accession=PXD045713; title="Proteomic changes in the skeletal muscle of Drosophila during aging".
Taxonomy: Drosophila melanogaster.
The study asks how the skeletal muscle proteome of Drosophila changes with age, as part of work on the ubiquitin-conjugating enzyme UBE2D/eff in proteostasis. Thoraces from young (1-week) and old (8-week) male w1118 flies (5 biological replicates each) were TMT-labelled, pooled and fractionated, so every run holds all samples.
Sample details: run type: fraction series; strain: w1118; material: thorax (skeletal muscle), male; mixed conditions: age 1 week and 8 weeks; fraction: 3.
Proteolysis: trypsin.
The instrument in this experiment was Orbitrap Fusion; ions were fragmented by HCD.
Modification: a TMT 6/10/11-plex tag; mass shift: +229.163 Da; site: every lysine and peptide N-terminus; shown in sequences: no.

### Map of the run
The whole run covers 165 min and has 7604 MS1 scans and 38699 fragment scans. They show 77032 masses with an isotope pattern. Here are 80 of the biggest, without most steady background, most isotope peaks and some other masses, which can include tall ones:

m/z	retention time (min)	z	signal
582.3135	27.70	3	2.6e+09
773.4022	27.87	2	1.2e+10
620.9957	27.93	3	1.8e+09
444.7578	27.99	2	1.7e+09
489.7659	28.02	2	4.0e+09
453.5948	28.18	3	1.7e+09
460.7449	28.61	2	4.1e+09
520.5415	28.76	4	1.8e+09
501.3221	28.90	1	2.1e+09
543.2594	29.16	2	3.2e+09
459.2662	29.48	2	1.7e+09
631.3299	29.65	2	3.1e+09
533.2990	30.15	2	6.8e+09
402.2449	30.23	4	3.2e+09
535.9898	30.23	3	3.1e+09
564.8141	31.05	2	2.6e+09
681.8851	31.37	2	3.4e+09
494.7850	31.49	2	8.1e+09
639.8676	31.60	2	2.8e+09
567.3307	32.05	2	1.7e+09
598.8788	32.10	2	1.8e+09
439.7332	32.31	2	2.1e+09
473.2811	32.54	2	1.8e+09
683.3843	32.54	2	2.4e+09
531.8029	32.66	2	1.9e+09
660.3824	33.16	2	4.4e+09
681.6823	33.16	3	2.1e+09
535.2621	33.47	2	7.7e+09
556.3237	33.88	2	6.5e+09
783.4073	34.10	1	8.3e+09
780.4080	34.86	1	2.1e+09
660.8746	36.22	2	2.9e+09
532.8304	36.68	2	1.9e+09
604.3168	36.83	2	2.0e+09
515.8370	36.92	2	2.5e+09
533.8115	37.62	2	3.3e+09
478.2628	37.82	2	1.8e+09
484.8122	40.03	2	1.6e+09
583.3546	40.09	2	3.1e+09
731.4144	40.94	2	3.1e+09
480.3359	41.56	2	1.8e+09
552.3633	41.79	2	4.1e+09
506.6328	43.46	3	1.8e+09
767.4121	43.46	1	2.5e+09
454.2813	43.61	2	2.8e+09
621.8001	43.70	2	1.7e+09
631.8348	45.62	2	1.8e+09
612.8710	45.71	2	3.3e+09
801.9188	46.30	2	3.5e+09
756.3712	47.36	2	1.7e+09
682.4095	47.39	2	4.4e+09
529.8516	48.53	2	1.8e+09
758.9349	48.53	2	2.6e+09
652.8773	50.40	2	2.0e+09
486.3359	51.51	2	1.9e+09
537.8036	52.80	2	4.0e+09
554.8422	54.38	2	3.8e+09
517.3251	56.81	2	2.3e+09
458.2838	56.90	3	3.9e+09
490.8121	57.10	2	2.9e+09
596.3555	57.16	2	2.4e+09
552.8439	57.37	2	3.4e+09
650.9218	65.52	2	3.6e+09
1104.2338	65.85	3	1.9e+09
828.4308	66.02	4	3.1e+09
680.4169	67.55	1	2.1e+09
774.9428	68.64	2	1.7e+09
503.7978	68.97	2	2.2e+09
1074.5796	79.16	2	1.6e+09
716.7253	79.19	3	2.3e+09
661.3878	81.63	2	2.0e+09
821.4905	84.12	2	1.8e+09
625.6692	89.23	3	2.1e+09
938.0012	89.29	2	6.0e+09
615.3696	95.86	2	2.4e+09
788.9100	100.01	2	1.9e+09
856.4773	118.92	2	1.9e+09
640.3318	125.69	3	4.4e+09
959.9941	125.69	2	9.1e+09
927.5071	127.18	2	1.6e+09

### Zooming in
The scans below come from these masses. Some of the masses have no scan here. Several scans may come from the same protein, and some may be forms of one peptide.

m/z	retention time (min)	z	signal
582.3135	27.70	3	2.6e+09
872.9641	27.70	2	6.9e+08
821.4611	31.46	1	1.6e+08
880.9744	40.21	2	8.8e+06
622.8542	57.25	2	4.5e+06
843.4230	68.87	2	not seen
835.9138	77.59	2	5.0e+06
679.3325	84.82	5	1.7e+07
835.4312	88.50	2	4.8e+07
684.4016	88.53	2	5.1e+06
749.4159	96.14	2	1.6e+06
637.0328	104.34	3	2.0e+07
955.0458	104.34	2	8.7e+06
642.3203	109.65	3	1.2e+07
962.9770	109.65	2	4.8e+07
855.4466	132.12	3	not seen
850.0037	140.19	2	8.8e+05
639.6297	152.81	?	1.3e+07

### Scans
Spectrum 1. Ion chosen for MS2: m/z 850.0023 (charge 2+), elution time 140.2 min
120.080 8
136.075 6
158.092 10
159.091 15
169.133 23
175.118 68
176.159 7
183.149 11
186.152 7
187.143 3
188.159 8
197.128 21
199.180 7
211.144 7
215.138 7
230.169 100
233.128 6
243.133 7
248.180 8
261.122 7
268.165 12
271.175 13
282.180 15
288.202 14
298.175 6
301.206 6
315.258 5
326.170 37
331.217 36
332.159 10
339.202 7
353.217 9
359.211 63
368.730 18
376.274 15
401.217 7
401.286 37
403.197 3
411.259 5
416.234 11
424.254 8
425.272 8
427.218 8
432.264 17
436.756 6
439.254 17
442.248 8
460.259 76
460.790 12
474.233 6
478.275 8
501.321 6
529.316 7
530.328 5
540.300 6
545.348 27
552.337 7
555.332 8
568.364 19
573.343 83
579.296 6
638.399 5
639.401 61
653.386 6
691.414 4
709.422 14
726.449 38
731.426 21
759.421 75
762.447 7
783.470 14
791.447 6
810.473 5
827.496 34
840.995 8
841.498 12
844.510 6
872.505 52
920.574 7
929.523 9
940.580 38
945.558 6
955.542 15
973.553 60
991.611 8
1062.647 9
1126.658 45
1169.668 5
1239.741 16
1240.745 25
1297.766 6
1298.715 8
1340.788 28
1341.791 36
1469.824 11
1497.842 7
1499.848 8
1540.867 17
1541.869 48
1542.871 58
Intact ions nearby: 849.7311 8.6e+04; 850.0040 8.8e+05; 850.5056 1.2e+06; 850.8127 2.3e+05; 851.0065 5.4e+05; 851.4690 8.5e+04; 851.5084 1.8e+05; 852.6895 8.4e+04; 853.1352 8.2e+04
Fragment ions: y1 at 175.118, y2 at 288.202, y3 at 401.286, y4 at 530.328, y6 at 726.449, y7 at 827.496, y8 at 940.580, y9 at 1126.658, y10 at 1239.741, y11 at 1340.788, b1 at 359.211, b2 at 460.259, b3 at 573.343, b4 at 759.421, b5 at 872.505, b6 at 973.553, b8 at 1169.668, b9 at 1298.715, y1-NH3 at 158.092, y2-NH3 at 271.175, y6-NH3 at 709.422, y7-NH3 at 810.473, b2-H2O at 442.248, b3-H2O at 555.332, b6-H2O at 955.542, a1 at 331.217, a2 at 432.264, a3 at 545.348, a4 at 731.426, a5 at 844.510, a6 at 945.558, precursor-H2O++ at 840.995, internal PV-CO at 169.133, internal TL-CO at 187.143, internal PV at 197.128, internal TL at 215.138, internal EL at 243.133, internal TPV at 298.175, internal PVE at 326.170, internal TLW at 401.217, internal LTPV at 411.259, internal TPVE at 427.218, internal PVEL at 439.254, internal PVELL at 552.337, immonium W at 159.091, tag ion at 230.169, precursor-H2O++ isotope at 841.498, y11 isotope at 1341.791
Peptide candidates:
1) ETLWLTPVELLR - 99%
From: RE56218p (Dmel\CG10195, Q9VIV9)

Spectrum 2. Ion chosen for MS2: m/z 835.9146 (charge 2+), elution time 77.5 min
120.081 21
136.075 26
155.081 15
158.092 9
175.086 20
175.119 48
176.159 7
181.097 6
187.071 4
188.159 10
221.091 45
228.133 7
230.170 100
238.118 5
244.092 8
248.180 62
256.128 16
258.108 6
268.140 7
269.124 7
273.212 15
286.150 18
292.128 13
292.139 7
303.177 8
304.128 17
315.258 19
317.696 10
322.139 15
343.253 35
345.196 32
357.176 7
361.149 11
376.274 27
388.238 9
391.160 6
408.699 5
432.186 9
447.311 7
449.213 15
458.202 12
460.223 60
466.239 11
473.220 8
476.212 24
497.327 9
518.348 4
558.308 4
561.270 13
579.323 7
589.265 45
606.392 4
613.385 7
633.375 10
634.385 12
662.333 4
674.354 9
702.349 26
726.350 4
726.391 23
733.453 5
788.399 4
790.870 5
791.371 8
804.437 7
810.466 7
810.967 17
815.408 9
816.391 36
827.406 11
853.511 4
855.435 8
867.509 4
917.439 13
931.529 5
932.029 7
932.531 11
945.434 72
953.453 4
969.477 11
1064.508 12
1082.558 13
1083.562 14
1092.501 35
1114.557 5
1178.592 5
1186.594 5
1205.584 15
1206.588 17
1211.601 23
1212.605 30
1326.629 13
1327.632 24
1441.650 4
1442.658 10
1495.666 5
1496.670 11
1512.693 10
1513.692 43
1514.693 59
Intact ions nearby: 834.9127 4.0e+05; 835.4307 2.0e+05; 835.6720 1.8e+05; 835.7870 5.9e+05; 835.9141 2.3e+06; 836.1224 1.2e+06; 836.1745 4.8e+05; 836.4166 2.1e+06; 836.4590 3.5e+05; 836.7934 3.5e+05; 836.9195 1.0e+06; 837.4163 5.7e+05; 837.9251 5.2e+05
Fragment ions: y1 at 175.119, y2 at 303.177, y3 at 466.239, y4 at 579.323, y5 at 726.391, y6 at 855.435, y7 at 969.477, y8 at 1082.558, y9 at 1211.601, y10 at 1326.629, b1 at 345.196, b2 at 460.223, b3 at 589.265, b4 at 702.349, b5 at 816.391, b6 at 945.434, b7 at 1092.501, b8 at 1205.584, y1-NH3 at 158.092, y2-NH3 at 286.150, y3-NH3 at 449.213, a3 at 561.270, a4 at 674.354, a5 at 788.399, a6 at 917.439, a7 at 1064.508, precursor-NH3++ at 827.406, internal ELN at 357.176, internal NEF at 391.160, immonium F at 120.081, immonium Y at 136.075, tag ion at 230.170, y8 isotope at 1083.562, b8 isotope at 1206.588, y9 isotope at 1212.605
Peptide candidates:
1) DDELNEFLYQR - 99%
From: RE06041p (A9UNH6)

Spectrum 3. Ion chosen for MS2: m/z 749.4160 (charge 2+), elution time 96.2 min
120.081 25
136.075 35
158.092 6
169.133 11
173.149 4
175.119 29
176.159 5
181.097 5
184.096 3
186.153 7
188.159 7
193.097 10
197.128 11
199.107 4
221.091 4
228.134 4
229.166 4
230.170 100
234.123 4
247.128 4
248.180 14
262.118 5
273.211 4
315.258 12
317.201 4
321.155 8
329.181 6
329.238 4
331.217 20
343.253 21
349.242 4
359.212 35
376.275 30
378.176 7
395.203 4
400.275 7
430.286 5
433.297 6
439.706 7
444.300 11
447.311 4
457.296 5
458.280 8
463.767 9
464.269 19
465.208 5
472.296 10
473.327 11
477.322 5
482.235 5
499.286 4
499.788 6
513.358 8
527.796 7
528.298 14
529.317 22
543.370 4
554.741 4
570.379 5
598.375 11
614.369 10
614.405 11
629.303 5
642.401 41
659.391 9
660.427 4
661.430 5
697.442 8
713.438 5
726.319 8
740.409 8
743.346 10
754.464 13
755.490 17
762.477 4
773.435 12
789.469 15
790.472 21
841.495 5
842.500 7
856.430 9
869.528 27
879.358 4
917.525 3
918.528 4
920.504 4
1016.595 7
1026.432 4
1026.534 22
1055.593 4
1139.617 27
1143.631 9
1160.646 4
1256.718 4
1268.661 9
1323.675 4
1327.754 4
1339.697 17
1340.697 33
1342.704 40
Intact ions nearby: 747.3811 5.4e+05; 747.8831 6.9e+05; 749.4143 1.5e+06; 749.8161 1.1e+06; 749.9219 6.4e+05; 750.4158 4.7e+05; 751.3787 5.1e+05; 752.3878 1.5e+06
Fragment ions: y1 at 175.119, y3 at 395.203, y4 at 482.235, y5 at 629.303, y6 at 743.346, y7 at 856.430, y9 at 1026.534, y10 at 1139.617, b1 at 359.212, b2 at 472.296, b3 at 529.317, b4 at 642.401, b5 at 755.490, b6 at 869.528, b7 at 1016.595, b9 at 1160.646, y1-NH3 at 158.092, y2-NH3 at 321.155, y3-NH3 at 378.176, y4-NH3 at 465.208, y6-NH3 at 726.319, b9-NH3 at 1143.631, a1 at 331.217, a2 at 444.300, a4 at 614.405, precursor-H2O++ at 740.409, immonium F at 120.081, immonium Y at 136.075, tag ion at 230.170
Peptide candidates:
1) ELGLINFSGYR - 99%
From: Alpha-galactosidase (Dmel\CG5731, Q9VL27)

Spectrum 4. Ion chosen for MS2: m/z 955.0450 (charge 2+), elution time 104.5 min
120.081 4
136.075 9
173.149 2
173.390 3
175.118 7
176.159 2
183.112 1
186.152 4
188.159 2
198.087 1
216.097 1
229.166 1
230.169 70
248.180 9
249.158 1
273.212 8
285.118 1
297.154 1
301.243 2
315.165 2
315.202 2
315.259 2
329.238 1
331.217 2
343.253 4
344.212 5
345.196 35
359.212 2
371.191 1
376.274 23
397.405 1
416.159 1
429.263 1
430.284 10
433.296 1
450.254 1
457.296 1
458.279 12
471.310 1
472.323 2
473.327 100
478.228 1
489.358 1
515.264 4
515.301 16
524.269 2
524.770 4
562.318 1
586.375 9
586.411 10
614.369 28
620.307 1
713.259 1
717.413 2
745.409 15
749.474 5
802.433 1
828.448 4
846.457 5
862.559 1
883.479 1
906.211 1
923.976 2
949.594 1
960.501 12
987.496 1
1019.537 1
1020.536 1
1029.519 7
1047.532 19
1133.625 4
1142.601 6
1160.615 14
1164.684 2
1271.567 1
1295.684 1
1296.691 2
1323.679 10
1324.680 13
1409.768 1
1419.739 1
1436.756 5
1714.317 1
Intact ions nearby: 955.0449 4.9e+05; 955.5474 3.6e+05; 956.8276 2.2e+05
Fragment ions: y1 at 376.274, y2 at 473.327, y3 at 586.411, y4 at 749.474, y5 at 862.559, y6 at 949.594, y8 at 1164.684, b1 at 345.196, b2 at 458.279, b3 at 515.301, b4 at 614.369, b5 at 745.409, b6 at 846.457, b7 at 960.501, b8 at 1047.532, b9 at 1160.615, b10 at 1323.679, b11 at 1436.756, b6-H2O at 828.448, b8-H2O at 1029.519, b9-H2O at 1142.601, b11-NH3 at 1419.739, a2 at 430.284, a4 at 586.375, a5 at 717.413, a8 at 1019.537, a10 at 1295.684, internal TN-H2O at 198.087, internal TN at 216.097, internal NSI-H2O at 297.154, internal NSI at 315.165, internal NSIY at 478.228, immonium Y at 136.075, tag ion at 230.169, a8 isotope at 1020.536, a10 isotope at 1296.691, b10 isotope at 1324.680
Peptide candidates:
1) DIGVMTNSIYIPK - 99%
From: V-type proton ATPase catalytic subunit A isoform 1 (Vha68-1, P48602)

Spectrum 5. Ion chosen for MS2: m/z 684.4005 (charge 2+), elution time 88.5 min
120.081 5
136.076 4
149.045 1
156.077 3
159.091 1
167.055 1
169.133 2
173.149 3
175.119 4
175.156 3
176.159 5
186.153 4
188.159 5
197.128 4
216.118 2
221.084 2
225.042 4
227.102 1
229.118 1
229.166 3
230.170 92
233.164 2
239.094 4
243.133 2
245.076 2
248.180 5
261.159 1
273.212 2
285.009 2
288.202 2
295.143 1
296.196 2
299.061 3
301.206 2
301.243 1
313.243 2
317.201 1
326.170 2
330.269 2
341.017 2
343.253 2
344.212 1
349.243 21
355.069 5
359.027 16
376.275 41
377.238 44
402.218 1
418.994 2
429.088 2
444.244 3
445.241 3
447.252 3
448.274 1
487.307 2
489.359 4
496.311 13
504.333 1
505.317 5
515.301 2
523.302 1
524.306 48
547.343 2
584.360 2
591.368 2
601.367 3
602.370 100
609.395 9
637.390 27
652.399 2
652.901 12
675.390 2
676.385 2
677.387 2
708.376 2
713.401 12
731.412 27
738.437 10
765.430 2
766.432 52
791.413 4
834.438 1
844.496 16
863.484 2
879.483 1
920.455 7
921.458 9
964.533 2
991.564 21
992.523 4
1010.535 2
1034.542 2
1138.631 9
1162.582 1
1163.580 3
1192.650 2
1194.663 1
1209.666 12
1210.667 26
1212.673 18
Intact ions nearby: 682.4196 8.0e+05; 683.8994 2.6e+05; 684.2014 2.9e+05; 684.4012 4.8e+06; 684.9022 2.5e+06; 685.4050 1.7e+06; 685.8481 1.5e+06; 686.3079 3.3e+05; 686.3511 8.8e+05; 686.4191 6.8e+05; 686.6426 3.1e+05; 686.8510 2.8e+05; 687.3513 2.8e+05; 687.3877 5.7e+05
Fragment ions: y1 at 376.275, y2 at 505.317, y3 at 602.370, y4 at 731.412, y5 at 844.496, y6 at 991.564, b1 at 377.238, b2 at 524.306, b3 at 637.390, b4 at 766.432, b5 at 863.484, b6 at 992.523, y2-H2O at 487.307, y3-H2O at 584.360, y4-H2O at 713.401, a1 at 349.243, a2 at 496.311, a3 at 609.395, a4 at 738.437, a6 at 964.533, precursor-H2O++ at 675.390, internal EP at 227.102, internal FI-CO at 233.164, internal IE at 243.133, internal FI at 261.159, immonium F at 120.081, tag ion at 230.170
Peptide candidates:
1) FFIEPEK - 99%
From: Tyrosine-protein kinase Shark (Shark, Q24145)

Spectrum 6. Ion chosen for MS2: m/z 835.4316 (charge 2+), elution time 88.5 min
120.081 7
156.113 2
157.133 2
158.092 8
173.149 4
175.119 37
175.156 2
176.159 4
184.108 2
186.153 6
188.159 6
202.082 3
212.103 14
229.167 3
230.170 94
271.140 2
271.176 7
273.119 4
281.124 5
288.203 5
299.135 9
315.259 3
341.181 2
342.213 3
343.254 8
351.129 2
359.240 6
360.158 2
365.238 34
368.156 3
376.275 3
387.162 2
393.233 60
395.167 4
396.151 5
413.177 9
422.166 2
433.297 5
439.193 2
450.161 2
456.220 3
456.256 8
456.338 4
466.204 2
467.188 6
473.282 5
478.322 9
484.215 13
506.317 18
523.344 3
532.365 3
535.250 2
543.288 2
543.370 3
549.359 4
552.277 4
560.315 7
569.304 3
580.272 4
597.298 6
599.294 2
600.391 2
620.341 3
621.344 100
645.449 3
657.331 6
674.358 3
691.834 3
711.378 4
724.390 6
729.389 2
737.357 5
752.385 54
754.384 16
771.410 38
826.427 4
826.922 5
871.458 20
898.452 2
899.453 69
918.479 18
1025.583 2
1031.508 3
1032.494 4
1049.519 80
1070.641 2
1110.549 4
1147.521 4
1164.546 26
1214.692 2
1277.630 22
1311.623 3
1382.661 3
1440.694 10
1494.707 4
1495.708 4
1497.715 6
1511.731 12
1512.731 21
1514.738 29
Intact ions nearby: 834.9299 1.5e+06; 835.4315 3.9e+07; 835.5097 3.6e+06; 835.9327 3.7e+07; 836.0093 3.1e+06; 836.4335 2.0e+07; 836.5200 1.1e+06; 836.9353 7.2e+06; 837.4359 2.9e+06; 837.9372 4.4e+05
Fragment ions: y1 at 175.119, y2 at 288.203, y3 at 359.240, y4 at 473.282, y5 at 560.315, y6 at 674.358, y7 at 771.410, y8 at 918.479, y9 at 1049.519, y10 at 1164.546, y11 at 1277.630, b1 at 393.233, b2 at 506.317, b3 at 621.344, b4 at 752.385, b5 at 899.453, b7 at 1110.549, b9 at 1311.623, b10 at 1382.661, y1-NH3 at 158.092, y2-NH3 at 271.176, y3-NH3 at 342.213, y4-NH3 at 456.256, y5-NH3 at 543.288, y6-NH3 at 657.331, y7-NH3 at 754.384, y9-H2O at 1031.508, y9-NH3 at 1032.494, y10-NH3 at 1147.521, a1 at 365.238, a2 at 478.322, a4 at 724.390, a5 at 871.458, precursor-H2O++ at 826.427, precursor-NH3++ at 826.922, internal PN-CO at 184.108, internal NS at 202.082, internal PN at 212.103, internal SNA at 273.119, internal PNS-H2O at 281.124, internal PNS at 299.135, internal IDM at 360.158, internal NSNA at 387.162, internal PNSN at 413.177, internal PNSNA at 484.215, internal PNSNAL at 597.298, immonium F at 120.081, tag ion at 230.170
Peptide candidates:
1) YIDMFPNSNALR - 99%
From: SD16468p2 (CG4975-RB, Q8MRX2)

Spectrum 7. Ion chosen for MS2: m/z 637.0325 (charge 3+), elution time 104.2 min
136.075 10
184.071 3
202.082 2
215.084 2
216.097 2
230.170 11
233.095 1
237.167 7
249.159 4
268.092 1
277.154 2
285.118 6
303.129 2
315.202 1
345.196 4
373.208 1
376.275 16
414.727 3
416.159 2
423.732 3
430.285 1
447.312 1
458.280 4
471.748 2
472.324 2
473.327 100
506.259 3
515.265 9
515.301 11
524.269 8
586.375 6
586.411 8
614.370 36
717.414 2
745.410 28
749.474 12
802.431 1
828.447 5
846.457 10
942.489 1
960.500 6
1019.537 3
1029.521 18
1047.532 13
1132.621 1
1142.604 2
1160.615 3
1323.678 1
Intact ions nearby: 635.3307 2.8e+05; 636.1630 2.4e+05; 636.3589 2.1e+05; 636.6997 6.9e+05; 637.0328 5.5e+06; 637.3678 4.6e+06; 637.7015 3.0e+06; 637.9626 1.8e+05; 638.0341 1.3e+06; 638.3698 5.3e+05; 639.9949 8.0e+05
The same neutral mass as scan 4, in a different charge state and at about the same time. Recurring here: that scan's b7, b8, b9, b10, y1, y2, y3 and y4.
Fragment ions: y1 at 376.275, y2 at 473.327, y2++ at 237.167, y3 at 586.411, y4 at 749.474, b1 at 345.196, b2 at 458.280, b3 at 515.301, b4 at 614.370, b5 at 745.410, b6 at 846.457, b7 at 960.500, b8 at 1047.532, b9 at 1160.615, b10 at 1323.678, b6-H2O at 828.447, b7-H2O at 942.489, b8-H2O at 1029.521, b9-H2O at 1142.604, a2 at 430.285, a4 at 586.375, a5 at 717.414, a8 at 1019.537, a9 at 1132.621, internal NS-H2O at 184.071, internal NS at 202.082, internal MT-H2O at 215.084, internal TN at 216.097, internal MT at 233.095, internal IY-CO at 249.159, internal IY at 277.154, internal TNS-H2O at 285.118, internal TNS at 303.129, immonium Y at 136.075, tag ion at 230.170
Peptide candidates:
1) DIGVMTNSIYIPK - 99%
From: V-type proton ATPase catalytic subunit A isoform 1 (Vha68-1, P48602)

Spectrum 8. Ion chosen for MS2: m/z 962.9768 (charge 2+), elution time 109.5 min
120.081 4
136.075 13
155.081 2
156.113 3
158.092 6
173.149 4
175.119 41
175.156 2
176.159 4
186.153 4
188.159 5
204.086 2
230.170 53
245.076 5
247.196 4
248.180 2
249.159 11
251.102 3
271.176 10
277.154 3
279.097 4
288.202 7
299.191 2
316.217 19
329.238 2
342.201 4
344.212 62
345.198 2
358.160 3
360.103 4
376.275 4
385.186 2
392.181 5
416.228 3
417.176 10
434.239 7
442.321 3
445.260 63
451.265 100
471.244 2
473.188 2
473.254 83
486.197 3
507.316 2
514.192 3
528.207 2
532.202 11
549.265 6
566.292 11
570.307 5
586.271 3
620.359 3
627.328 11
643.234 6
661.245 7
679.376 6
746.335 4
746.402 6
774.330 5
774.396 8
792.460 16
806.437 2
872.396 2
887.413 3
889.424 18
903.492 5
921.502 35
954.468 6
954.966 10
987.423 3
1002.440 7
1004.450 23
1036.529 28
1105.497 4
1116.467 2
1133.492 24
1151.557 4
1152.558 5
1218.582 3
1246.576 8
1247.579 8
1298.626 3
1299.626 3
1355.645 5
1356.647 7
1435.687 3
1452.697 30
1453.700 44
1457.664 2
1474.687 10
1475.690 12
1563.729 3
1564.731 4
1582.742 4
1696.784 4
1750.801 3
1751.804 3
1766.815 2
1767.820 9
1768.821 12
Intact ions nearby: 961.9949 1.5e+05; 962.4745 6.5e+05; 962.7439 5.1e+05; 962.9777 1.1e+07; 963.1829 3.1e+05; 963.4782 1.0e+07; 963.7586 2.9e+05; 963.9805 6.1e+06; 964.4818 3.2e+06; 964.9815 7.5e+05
Fragment ions: y1 at 175.119, y2 at 288.202, y3 at 451.265, y4 at 566.292, y5 at 679.376, y6 at 792.460, y7 at 921.502, y8 at 1036.529, y9 at 1151.557, y10 at 1298.626, y11 at 1355.645, y12 at 1452.697, b1 at 344.212, b2 at 473.254, b3 at 570.307, b4 at 627.328, b5 at 774.396, b6 at 889.424, b7 at 1004.450, b8 at 1133.492, b9 at 1246.576, b11 at 1474.687, y1-NH3 at 158.092, y2-NH3 at 271.176, y3-NH3 at 434.239, y4-NH3 at 549.265, y7-H2O at 903.492, y13-H2O at 1563.729, b6-NH3 at 872.396, b7-NH3 at 987.423, b8-NH3 at 1116.467, b11-NH3 at 1457.664, a1 at 316.217, a2 at 445.260, a5 at 746.402, a8 at 1105.497, a9 at 1218.582, precursor-NH3++ at 954.468, internal PG at 155.081, internal DE at 245.076, internal YI-CO at 249.159, internal DY-CO at 251.102, internal YI at 277.154, internal DY at 279.097, internal LLD at 342.201, internal DEL at 358.160, internal DDE at 360.103, internal LDY at 392.181, internal PGFD at 417.176, internal DELL at 471.244, internal DDEL at 473.188, internal PGFDD at 532.202, internal PGFDDE at 661.245, immonium F at 120.081, immonium Y at 136.075, tag ion at 230.170, precursor-NH3++ isotope at 954.966, y9 isotope at 1152.558, b9 isotope at 1247.579, y10 isotope at 1299.626, y11 isotope at 1356.647, y12 isotope at 1453.700, b11 isotope at 1475.690, y13-H2O isotope at 1564.731
Peptide candidates:
1) NEPGFDDELLDYIR - 99%
From: SD16468p2 (CG4975-RB, Q8MRX2)

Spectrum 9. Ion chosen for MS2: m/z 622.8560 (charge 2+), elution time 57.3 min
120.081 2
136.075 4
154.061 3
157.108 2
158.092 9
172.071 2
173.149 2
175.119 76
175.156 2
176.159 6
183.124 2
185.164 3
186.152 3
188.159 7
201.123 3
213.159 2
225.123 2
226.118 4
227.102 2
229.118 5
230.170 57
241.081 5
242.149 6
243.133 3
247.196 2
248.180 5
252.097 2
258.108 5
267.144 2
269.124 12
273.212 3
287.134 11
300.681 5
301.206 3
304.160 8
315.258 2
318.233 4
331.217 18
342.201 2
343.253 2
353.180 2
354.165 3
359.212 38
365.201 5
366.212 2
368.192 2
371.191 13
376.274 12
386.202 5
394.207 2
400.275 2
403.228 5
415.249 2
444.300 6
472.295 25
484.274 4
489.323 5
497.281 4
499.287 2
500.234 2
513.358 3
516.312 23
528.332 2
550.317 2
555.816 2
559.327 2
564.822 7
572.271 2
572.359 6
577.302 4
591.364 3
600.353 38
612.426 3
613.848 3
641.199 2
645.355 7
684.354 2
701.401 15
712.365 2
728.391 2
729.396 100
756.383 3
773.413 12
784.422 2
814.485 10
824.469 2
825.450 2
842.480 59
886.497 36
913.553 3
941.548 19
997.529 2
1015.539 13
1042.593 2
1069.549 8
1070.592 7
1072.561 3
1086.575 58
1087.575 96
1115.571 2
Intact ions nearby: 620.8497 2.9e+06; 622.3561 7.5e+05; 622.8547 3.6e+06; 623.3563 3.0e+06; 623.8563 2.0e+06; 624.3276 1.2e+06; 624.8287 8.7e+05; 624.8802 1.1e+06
Fragment ions: y1 at 175.119, y2 at 304.160, y3 at 403.228, y4 at 516.312, y5 at 645.355, y6 at 773.413, y7 at 886.497, b1 at 359.212, b2 at 472.295, b3 at 600.353, b4 at 729.396, b5 at 842.480, b6 at 941.548, b7 at 1070.592, y1-H2O at 157.108, y1-NH3 at 158.092, y2-NH3 at 287.134, y3-NH3 at 386.202, y4-NH3 at 499.287, y6-NH3 at 756.383, b4-NH3 at 712.365, b5-H2O at 824.469, b5-NH3 at 825.450, a1 at 331.217, a2 at 444.300, a3 at 572.359, a4 at 701.401, a5 at 814.485, a6 at 913.553, a7 at 1042.593, precursor-H2O++ at 613.848, internal LV-CO at 185.164, internal VE-CO at 201.123, internal LV at 213.159, internal EL-H2O at 225.123, internal VE at 229.118, internal LQ at 242.149, internal EL at 243.133, internal QE at 258.108, internal ELV at 342.201, internal LQE-H2O at 353.180, internal LQE at 371.191, internal LQEL at 484.274, tag ion at 230.170
Peptide candidates:
1) ELQELVER - 98%
From: GH04007p (Dmel\CG8818, Q7K2X0)

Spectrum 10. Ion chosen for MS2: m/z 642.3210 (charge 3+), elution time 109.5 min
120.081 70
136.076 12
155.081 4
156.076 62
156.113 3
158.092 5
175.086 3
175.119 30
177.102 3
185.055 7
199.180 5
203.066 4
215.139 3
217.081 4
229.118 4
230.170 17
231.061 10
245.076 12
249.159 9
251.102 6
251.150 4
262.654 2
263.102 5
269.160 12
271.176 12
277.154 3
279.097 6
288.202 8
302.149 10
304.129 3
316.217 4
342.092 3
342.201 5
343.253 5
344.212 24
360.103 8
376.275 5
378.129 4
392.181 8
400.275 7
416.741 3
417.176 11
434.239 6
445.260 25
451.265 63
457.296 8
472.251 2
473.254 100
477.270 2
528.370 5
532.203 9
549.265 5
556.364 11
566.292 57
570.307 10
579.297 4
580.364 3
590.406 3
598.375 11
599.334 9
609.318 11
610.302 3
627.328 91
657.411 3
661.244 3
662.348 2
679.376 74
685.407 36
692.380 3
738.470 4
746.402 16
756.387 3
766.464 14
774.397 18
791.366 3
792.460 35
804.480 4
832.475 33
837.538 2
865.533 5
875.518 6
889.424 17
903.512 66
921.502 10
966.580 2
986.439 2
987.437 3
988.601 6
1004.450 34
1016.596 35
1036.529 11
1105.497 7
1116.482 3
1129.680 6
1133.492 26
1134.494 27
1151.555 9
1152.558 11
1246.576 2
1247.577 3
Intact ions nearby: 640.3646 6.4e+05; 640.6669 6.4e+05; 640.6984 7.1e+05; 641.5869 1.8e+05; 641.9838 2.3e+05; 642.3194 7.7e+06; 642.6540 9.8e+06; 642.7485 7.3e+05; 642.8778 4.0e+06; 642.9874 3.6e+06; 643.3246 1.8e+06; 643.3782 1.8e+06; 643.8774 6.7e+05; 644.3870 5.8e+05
Same neutral mass as scan 8, at another charge and at about the same time. Recurring here: that scan's y2, y3, y4, y5, y6, y7, y8 and y9.
Fragment ions: y1 at 175.119, y2 at 288.202, y3 at 451.265, y4 at 566.292, y5 at 679.376, y6 at 792.460, y7 at 921.502, y8 at 1036.529, y9 at 1151.555, y13++ at 791.366, b1 at 344.212, b2 at 473.254, b3 at 570.307, b4 at 627.328, b5 at 774.397, b6 at 889.424, b7 at 1004.450, b8 at 1133.492, b9 at 1246.576, y1-NH3 at 158.092, y2-NH3 at 271.176, y3-NH3 at 434.239, y4-NH3 at 549.265, y5-NH3 at 662.348, b4-H2O at 609.318, b4-NH3 at 610.302, b5-H2O at 756.387, b7-H2O at 986.439, a1 at 316.217, a2 at 445.260, a4 at 599.334, a5 at 746.402, a8 at 1105.497, internal PG at 155.081, internal DD-CO at 203.066, internal DE-CO at 217.081, internal LD at 229.118, internal DD at 231.061, internal DE at 245.076, internal YI-CO at 249.159, internal DY-CO at 251.102, internal FD at 263.102, internal YI at 277.154, internal DY at 279.097, internal PGF at 302.149, internal DDE-H2O at 342.092, internal LLD at 342.201, internal DDE at 360.103, internal FDD at 378.129, internal LDY at 392.181, internal PGFD at 417.176, internal PGFDD at 532.203, internal PGFDDE at 661.244, immonium F at 120.081, immonium Y at 136.076, tag ion at 230.170, b7-H2O isotope at 987.437, b8 isotope at 1134.494, y9 isotope at 1152.558, b9 isotope at 1247.577
Peptide candidates:
1) NEPGFDDELLDYIR - 99%
From: SD16468p2 (CG4975-RB, Q8MRX2)

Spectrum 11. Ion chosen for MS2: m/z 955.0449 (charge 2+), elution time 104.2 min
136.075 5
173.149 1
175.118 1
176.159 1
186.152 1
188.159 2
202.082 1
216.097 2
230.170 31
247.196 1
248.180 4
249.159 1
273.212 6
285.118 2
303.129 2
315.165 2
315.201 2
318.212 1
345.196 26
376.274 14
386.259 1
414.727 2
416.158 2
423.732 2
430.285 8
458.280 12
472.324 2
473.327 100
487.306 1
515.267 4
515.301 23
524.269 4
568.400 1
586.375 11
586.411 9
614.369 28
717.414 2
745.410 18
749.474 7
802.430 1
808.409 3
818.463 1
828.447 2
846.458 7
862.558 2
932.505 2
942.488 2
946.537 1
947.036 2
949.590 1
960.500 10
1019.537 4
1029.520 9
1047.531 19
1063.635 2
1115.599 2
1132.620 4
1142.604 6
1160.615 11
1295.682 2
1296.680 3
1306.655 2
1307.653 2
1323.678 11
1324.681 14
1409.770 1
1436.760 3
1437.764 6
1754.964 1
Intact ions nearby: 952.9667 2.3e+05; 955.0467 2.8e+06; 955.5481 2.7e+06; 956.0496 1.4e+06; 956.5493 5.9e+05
Same precursor as scan 4 and at about the same time. Recurring here: scan 4's b10, b11, y1, y2, y3, y4, y5 and y6.
Fragment ions: y1 at 376.274, y2 at 473.327, y3 at 586.411, y4 at 749.474, y5 at 862.558, y6 at 949.590, y7 at 1063.635, b1 at 345.196, b2 at 458.280, b3 at 515.301, b4 at 614.369, b5 at 745.410, b6 at 846.458, b7 at 960.500, b8 at 1047.531, b9 at 1160.615, b10 at 1323.678, b11 at 1436.760, y3-H2O at 568.400, b6-H2O at 828.447, b7-H2O at 942.488, b8-H2O at 1029.520, b9-H2O at 1142.604, b10-NH3 at 1306.655, a2 at 430.285, a3 at 487.306, a4 at 586.375, a5 at 717.414, a6 at 818.463, a7 at 932.505, a8 at 1019.537, a9 at 1132.620, a10 at 1295.682, precursor-NH3++ at 946.537, internal NS at 202.082, internal TN at 216.097, internal TNS-H2O at 285.118, internal TNS at 303.129, internal NSI at 315.165, immonium Y at 136.075, tag ion at 230.170, precursor-NH3++ isotope at 947.036, a10 isotope at 1296.680, b10-NH3 isotope at 1307.653, b10 isotope at 1324.681, b11 isotope at 1437.764
Peptide candidates:
1) DIGVMTNSIYIPK - 99%
From: V-type proton ATPase catalytic subunit A isoform 1 (Vha68-1, P48602)

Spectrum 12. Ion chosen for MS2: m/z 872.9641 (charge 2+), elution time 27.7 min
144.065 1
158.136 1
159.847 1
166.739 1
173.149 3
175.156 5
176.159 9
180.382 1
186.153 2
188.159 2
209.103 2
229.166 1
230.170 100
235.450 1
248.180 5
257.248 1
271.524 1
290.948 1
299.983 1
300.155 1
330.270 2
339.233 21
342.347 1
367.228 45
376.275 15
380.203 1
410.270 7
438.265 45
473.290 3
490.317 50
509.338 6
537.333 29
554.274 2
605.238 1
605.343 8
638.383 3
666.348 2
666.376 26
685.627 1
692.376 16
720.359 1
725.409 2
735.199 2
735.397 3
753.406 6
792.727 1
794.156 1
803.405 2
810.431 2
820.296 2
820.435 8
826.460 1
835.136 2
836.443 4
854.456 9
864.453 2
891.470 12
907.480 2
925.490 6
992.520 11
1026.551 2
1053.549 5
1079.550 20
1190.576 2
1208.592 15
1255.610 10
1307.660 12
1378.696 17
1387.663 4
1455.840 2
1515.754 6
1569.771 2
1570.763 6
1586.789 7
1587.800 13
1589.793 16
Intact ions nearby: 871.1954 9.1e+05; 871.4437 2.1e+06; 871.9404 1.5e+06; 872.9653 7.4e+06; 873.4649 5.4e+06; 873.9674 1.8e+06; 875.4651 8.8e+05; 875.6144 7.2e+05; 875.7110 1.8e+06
Fragment ions: y1 at 376.275, y2 at 490.317, y3 at 605.343, y4 at 692.376, y5 at 820.435, y6 at 891.470, y7 at 992.520, y8 at 1079.550, y9 at 1208.592, y10 at 1307.660, y11 at 1378.696, b1 at 367.228, b2 at 438.265, b3 at 537.333, b4 at 666.376, b5 at 753.406, b6 at 854.456, b7 at 925.490, b8 at 1053.549, b10 at 1255.610, y2-NH3 at 473.290, y5-NH3 at 803.405, y9-H2O at 1190.576, b5-H2O at 735.397, b6-H2O at 836.443, b7-H2O at 907.480, a1 at 339.233, a2 at 410.270, a3 at 509.338, a4 at 638.383, a5 at 725.409, a6 at 826.460, precursor-NH3++ at 864.453, internal AVE at 300.155, tag ion at 230.170
Peptide candidates:
1) HAVESTAQSDNK - 99%
From: V-type proton ATPase catalytic subunit A isoform 1 (Vha68-1, P48602)

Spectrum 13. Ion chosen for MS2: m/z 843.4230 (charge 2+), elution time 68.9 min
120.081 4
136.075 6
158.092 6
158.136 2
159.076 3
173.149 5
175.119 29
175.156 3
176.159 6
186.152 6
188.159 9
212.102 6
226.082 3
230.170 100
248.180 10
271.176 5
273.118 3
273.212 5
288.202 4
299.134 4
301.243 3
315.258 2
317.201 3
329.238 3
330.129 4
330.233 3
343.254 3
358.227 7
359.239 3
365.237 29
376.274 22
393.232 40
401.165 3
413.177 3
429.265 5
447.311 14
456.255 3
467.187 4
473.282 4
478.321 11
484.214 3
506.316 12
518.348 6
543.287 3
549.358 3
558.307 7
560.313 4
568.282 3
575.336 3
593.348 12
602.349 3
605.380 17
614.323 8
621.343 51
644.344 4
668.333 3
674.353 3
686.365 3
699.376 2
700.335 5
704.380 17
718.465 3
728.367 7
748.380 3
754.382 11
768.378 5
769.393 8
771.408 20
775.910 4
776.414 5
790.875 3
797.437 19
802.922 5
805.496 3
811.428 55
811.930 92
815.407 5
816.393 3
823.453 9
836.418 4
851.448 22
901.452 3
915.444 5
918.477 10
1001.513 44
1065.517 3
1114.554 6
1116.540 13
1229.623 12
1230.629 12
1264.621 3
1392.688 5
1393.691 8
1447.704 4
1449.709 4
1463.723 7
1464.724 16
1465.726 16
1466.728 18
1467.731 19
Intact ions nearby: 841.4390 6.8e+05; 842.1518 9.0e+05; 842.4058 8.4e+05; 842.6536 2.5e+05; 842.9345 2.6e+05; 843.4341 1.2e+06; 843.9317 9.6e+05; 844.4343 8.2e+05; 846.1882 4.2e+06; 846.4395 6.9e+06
Relative to scan 6, this peptide measures about 15.98 Da heavier. Shared peaks include that scan's y1, y2, y3, y4, y5, y6, y7 and y8. Shifted by that mass: that scan's b4 to 768.378, b5 to 915.444, y9 to 1065.517.
Fragment ions: y1 at 175.119, y2 at 288.202, y3 at 359.239, y4 at 473.282, y5 at 560.313, y6 at 674.353, y7 at 771.408, y8 at 918.477, y9 at 1065.517, b1 at 393.232, b2 at 506.316, b3 at 621.343, b4 at 768.378, b5 at 915.444, y1-NH3 at 158.092, y2-NH3 at 271.176, y4-NH3 at 456.255, y5-NH3 at 543.287, y7-NH3 at 754.382, y8-NH3 at 901.452, y9-CH4SO at 1001.513, y10-CH4SO at 1116.540, y11-CH4SO at 1229.623, b4-CH4SO at 704.380, b5-CH4SO at 851.448, a1 at 365.237, a2 at 478.321, a3 at 593.348, precursor-CH4SO++ at 811.428, internal SNA at 273.118, internal PNS at 299.134, internal PNSN at 413.177, internal PNSNA at 484.214, immonium F at 120.081, immonium Y at 136.075, tag ion at 230.170, precursor-CH4SO++ isotope at 811.930, y11-CH4SO isotope at 1230.629
Peptide candidates:
1) YIDM[Oxidation]FPNSNALR - 90%
From: SD16468p2 (CG4975-RB, Q8MRX2)

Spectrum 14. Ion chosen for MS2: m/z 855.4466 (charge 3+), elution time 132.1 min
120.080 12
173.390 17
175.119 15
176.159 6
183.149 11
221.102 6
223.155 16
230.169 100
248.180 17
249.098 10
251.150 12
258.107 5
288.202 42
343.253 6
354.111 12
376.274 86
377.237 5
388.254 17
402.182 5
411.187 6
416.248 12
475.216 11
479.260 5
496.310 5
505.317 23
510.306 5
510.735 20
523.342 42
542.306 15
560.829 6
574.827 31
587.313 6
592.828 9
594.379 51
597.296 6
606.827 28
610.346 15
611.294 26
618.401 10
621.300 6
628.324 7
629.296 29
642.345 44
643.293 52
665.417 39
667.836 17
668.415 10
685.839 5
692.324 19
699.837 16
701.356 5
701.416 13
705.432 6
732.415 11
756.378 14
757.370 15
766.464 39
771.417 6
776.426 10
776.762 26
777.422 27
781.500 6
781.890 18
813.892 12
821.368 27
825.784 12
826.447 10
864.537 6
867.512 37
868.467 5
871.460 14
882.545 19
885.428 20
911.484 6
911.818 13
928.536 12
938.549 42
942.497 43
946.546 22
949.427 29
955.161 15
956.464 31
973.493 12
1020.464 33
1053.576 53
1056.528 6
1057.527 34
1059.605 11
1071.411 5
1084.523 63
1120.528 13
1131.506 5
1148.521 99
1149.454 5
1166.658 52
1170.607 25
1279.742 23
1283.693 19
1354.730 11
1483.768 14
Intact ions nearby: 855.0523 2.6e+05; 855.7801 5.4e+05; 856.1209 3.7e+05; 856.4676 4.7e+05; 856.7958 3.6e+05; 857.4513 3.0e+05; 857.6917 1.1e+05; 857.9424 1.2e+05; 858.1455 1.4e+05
Fragment ions: y1 at 376.274, y2 at 523.342, y3 at 594.379, y4 at 665.417, y5 at 766.464, y6 at 867.512, y7 at 938.549, y8 at 1053.576, y9 at 1166.658, y10 at 1279.742, b1 at 416.248, b3 at 692.324, b4 at 821.368, b5 at 949.427, b6 at 1020.464, b7 at 1148.521, b8++ at 643.293, b9++ at 699.837, b10++ at 756.378, b11++ at 813.892, y9-H2O++ at 574.827, b3-CH4SO at 628.324, b4-CH4SO at 757.370, b5-CH4SO at 885.428, b6-CH4SO at 956.464, b7-CH4SO at 1084.523, a1 at 388.254, a7 at 1120.528, internal HL-CO at 223.155, internal HL at 251.150, internal EQ at 258.107, internal HLID at 479.260, immonium F at 120.080, tag ion at 230.169
Peptide candidates:
1) WM[Oxidation]EEQAQHLIDATTAAFK - 99%
From: U1 small nuclear ribonucleoprotein C (snRNP-U1-C, Q9VE17)

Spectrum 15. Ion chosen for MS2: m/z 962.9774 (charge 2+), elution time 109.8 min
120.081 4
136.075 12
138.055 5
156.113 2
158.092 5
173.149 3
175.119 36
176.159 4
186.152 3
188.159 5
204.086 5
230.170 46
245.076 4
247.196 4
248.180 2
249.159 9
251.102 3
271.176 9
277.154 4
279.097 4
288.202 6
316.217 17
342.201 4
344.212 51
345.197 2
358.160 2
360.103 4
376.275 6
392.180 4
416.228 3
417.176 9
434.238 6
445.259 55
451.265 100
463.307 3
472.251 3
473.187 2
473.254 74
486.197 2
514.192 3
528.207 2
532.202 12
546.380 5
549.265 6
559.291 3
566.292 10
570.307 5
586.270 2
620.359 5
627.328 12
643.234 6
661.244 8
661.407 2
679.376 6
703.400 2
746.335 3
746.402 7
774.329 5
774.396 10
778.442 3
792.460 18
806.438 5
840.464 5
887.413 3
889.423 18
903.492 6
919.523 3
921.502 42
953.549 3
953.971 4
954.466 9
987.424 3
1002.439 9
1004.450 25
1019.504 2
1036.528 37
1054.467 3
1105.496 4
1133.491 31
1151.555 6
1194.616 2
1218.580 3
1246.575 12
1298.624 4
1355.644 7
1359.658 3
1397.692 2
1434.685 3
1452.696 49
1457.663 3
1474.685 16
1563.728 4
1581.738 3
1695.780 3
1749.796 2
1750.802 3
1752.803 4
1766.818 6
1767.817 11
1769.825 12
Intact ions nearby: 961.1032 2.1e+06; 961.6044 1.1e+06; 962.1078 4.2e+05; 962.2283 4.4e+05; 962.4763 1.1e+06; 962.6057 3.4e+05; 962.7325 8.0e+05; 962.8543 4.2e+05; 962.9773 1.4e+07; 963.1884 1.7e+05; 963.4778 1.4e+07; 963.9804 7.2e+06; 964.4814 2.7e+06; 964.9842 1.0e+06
Same neutral mass as scan 10, in a different charge state and at about the same time. Shared peaks include that scan's y2, y3, y4, y5, y6, y7, y8 and y9.
Fragment ions: y1 at 175.119, y2 at 288.202, y3 at 451.265, y4 at 566.292, y5 at 679.376, y6 at 792.460, y7 at 921.502, y8 at 1036.528, y9 at 1151.555, y10 at 1298.624, y11 at 1355.644, y12 at 1452.696, y13 at 1581.738, b1 at 344.212, b2 at 473.254, b3 at 570.307, b4 at 627.328, b5 at 774.396, b6 at 889.423, b7 at 1004.450, b8 at 1133.491, b9 at 1246.575, b10 at 1359.658, b11 at 1474.685, y1-NH3 at 158.092, y2-NH3 at 271.176, y3-NH3 at 434.238, y4-NH3 at 549.265, y7-H2O at 903.492, y8-NH3 at 1019.504, y12-H2O at 1434.685, y13-H2O at 1563.728, b7-NH3 at 987.424, b11-NH3 at 1457.663, a1 at 316.217, a2 at 445.259, a5 at 746.402, a8 at 1105.496, a9 at 1218.580, precursor-H2O++ at 953.971, precursor-NH3++ at 954.466, internal DE at 245.076, internal YI-CO at 249.159, internal DY-CO at 251.102, internal YI at 277.154, internal DY at 279.097, internal LLD at 342.201, internal DEL at 358.160, internal DDE at 360.103, internal LDY at 392.180, internal PGFD at 417.176, internal DDEL at 473.187, internal PGFDD at 532.202, internal PGFDDE at 661.244, immonium F at 120.081, immonium Y at 136.075, tag ion at 230.170
Peptide candidates:
1) NEPGFDDELLDYIR - 99%
From: SD16468p2 (CG4975-RB, Q8MRX2)

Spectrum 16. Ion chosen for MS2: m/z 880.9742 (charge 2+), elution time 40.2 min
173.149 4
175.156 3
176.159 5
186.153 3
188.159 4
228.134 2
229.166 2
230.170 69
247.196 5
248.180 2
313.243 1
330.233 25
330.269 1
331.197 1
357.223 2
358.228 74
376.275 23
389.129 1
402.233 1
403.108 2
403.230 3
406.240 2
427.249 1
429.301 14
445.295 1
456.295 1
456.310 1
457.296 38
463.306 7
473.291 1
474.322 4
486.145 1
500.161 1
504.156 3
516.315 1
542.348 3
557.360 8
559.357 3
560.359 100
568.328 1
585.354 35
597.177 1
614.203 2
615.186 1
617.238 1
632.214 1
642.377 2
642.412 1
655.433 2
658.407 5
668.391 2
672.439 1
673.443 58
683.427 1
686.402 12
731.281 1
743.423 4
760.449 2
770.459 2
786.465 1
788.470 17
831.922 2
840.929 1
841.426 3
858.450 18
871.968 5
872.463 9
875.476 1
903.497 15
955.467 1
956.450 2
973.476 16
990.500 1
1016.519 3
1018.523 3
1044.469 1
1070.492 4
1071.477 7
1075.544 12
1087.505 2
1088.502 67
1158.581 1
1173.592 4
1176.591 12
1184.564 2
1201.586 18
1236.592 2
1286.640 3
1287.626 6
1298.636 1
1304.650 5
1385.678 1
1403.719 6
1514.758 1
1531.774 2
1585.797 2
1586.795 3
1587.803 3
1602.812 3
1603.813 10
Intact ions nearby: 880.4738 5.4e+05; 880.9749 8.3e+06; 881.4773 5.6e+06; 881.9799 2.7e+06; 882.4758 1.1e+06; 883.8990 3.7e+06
Fragment ions: y1 at 376.275, y2 at 463.306, y3 at 560.359, y4 at 673.443, y5 at 788.470, y6 at 903.497, y7 at 1018.523, y8 at 1075.544, y9 at 1176.591, y10 at 1304.650, y11 at 1403.719, b1 at 358.228, b2 at 457.296, b3 at 585.354, b4 at 686.402, b5 at 743.423, b6 at 858.450, b7 at 973.476, b8 at 1088.502, b9 at 1201.586, b10 at 1298.636, b11 at 1385.678, y2-H2O at 445.295, y3-H2O at 542.348, y4-H2O at 655.433, y5-H2O at 770.459, y9-H2O at 1158.581, y10-H2O at 1286.640, y10-NH3 at 1287.626, b3-NH3 at 568.328, b4-H2O at 668.391, b6-NH3 at 841.426, b7-H2O at 955.467, b7-NH3 at 956.450, b8-H2O at 1070.492, b8-NH3 at 1071.477, b9-NH3 at 1184.564, a1 at 330.233, a2 at 429.301, a3 at 557.360, a4 at 658.407, a9 at 1173.592, precursor-H2O++ at 871.968, precursor-NH3++ at 872.463, internal VQ at 228.134, internal TGDD at 389.129, internal GDDD at 403.108, tag ion at 230.170
Peptide candidates:
1) QVQTGDDDLPSK - 99%
From: RE41485p (Dmel\CG17032, Q9VUV8)

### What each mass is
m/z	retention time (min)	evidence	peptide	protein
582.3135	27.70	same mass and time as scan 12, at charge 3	HAVESTAQSDNK	Vha68-1
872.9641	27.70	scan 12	HAVESTAQSDNK	Vha68-1
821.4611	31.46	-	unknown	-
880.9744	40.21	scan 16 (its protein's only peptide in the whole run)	QVQTGDDDLPSK	RE41485p (Q9VUV8) (rests on one peptide)
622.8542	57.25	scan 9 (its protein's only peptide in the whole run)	ELQELVER	GH04007p (Q7K2X0) (rests on one peptide)
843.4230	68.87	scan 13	YIDM[Oxidation]FPNSNALR	SD16468p2 (Q8MRX2)
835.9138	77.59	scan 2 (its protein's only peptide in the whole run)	DDELNEFLYQR	RE06041p (A9UNH6) (rests on one peptide)
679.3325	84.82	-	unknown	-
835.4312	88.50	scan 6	YIDMFPNSNALR	SD16468p2 (Q8MRX2)
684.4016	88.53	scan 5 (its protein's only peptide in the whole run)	FFIEPEK	Shark (rests on one peptide)
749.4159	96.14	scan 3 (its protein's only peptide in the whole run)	ELGLINFSGYR	Alpha-galactosidase (Q9VL27) (rests on one peptide)
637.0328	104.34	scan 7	DIGVMTNSIYIPK	Vha68-1
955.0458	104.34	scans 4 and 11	DIGVMTNSIYIPK	Vha68-1
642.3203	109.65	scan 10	NEPGFDDELLDYIR	SD16468p2 (Q8MRX2)
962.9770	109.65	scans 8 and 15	NEPGFDDELLDYIR	SD16468p2 (Q8MRX2)
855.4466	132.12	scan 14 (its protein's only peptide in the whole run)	WM[Oxidation]EEQAQHLIDATTAAFK	snRNP-U1-C (rests on one peptide)
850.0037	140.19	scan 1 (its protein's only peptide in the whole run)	ETLWLTPVELLR	RE56218p (Q9VIV9) (rests on one peptide)
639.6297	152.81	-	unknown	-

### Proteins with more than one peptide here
- Scans 4, 7, 11 and 12: 2 peptides of V-type proton ATPase catalytic subunit A isoform 1 (Vha68-1, P48602). These scans cover residues 106-118 and 550-561 of its 614 residues.
- Scans 6, 8, 10, 13 and 15: 2 peptides of SD16468p2 (CG4975-RB, Q8MRX2). These scans cover residues 290-315 of its 440 residues.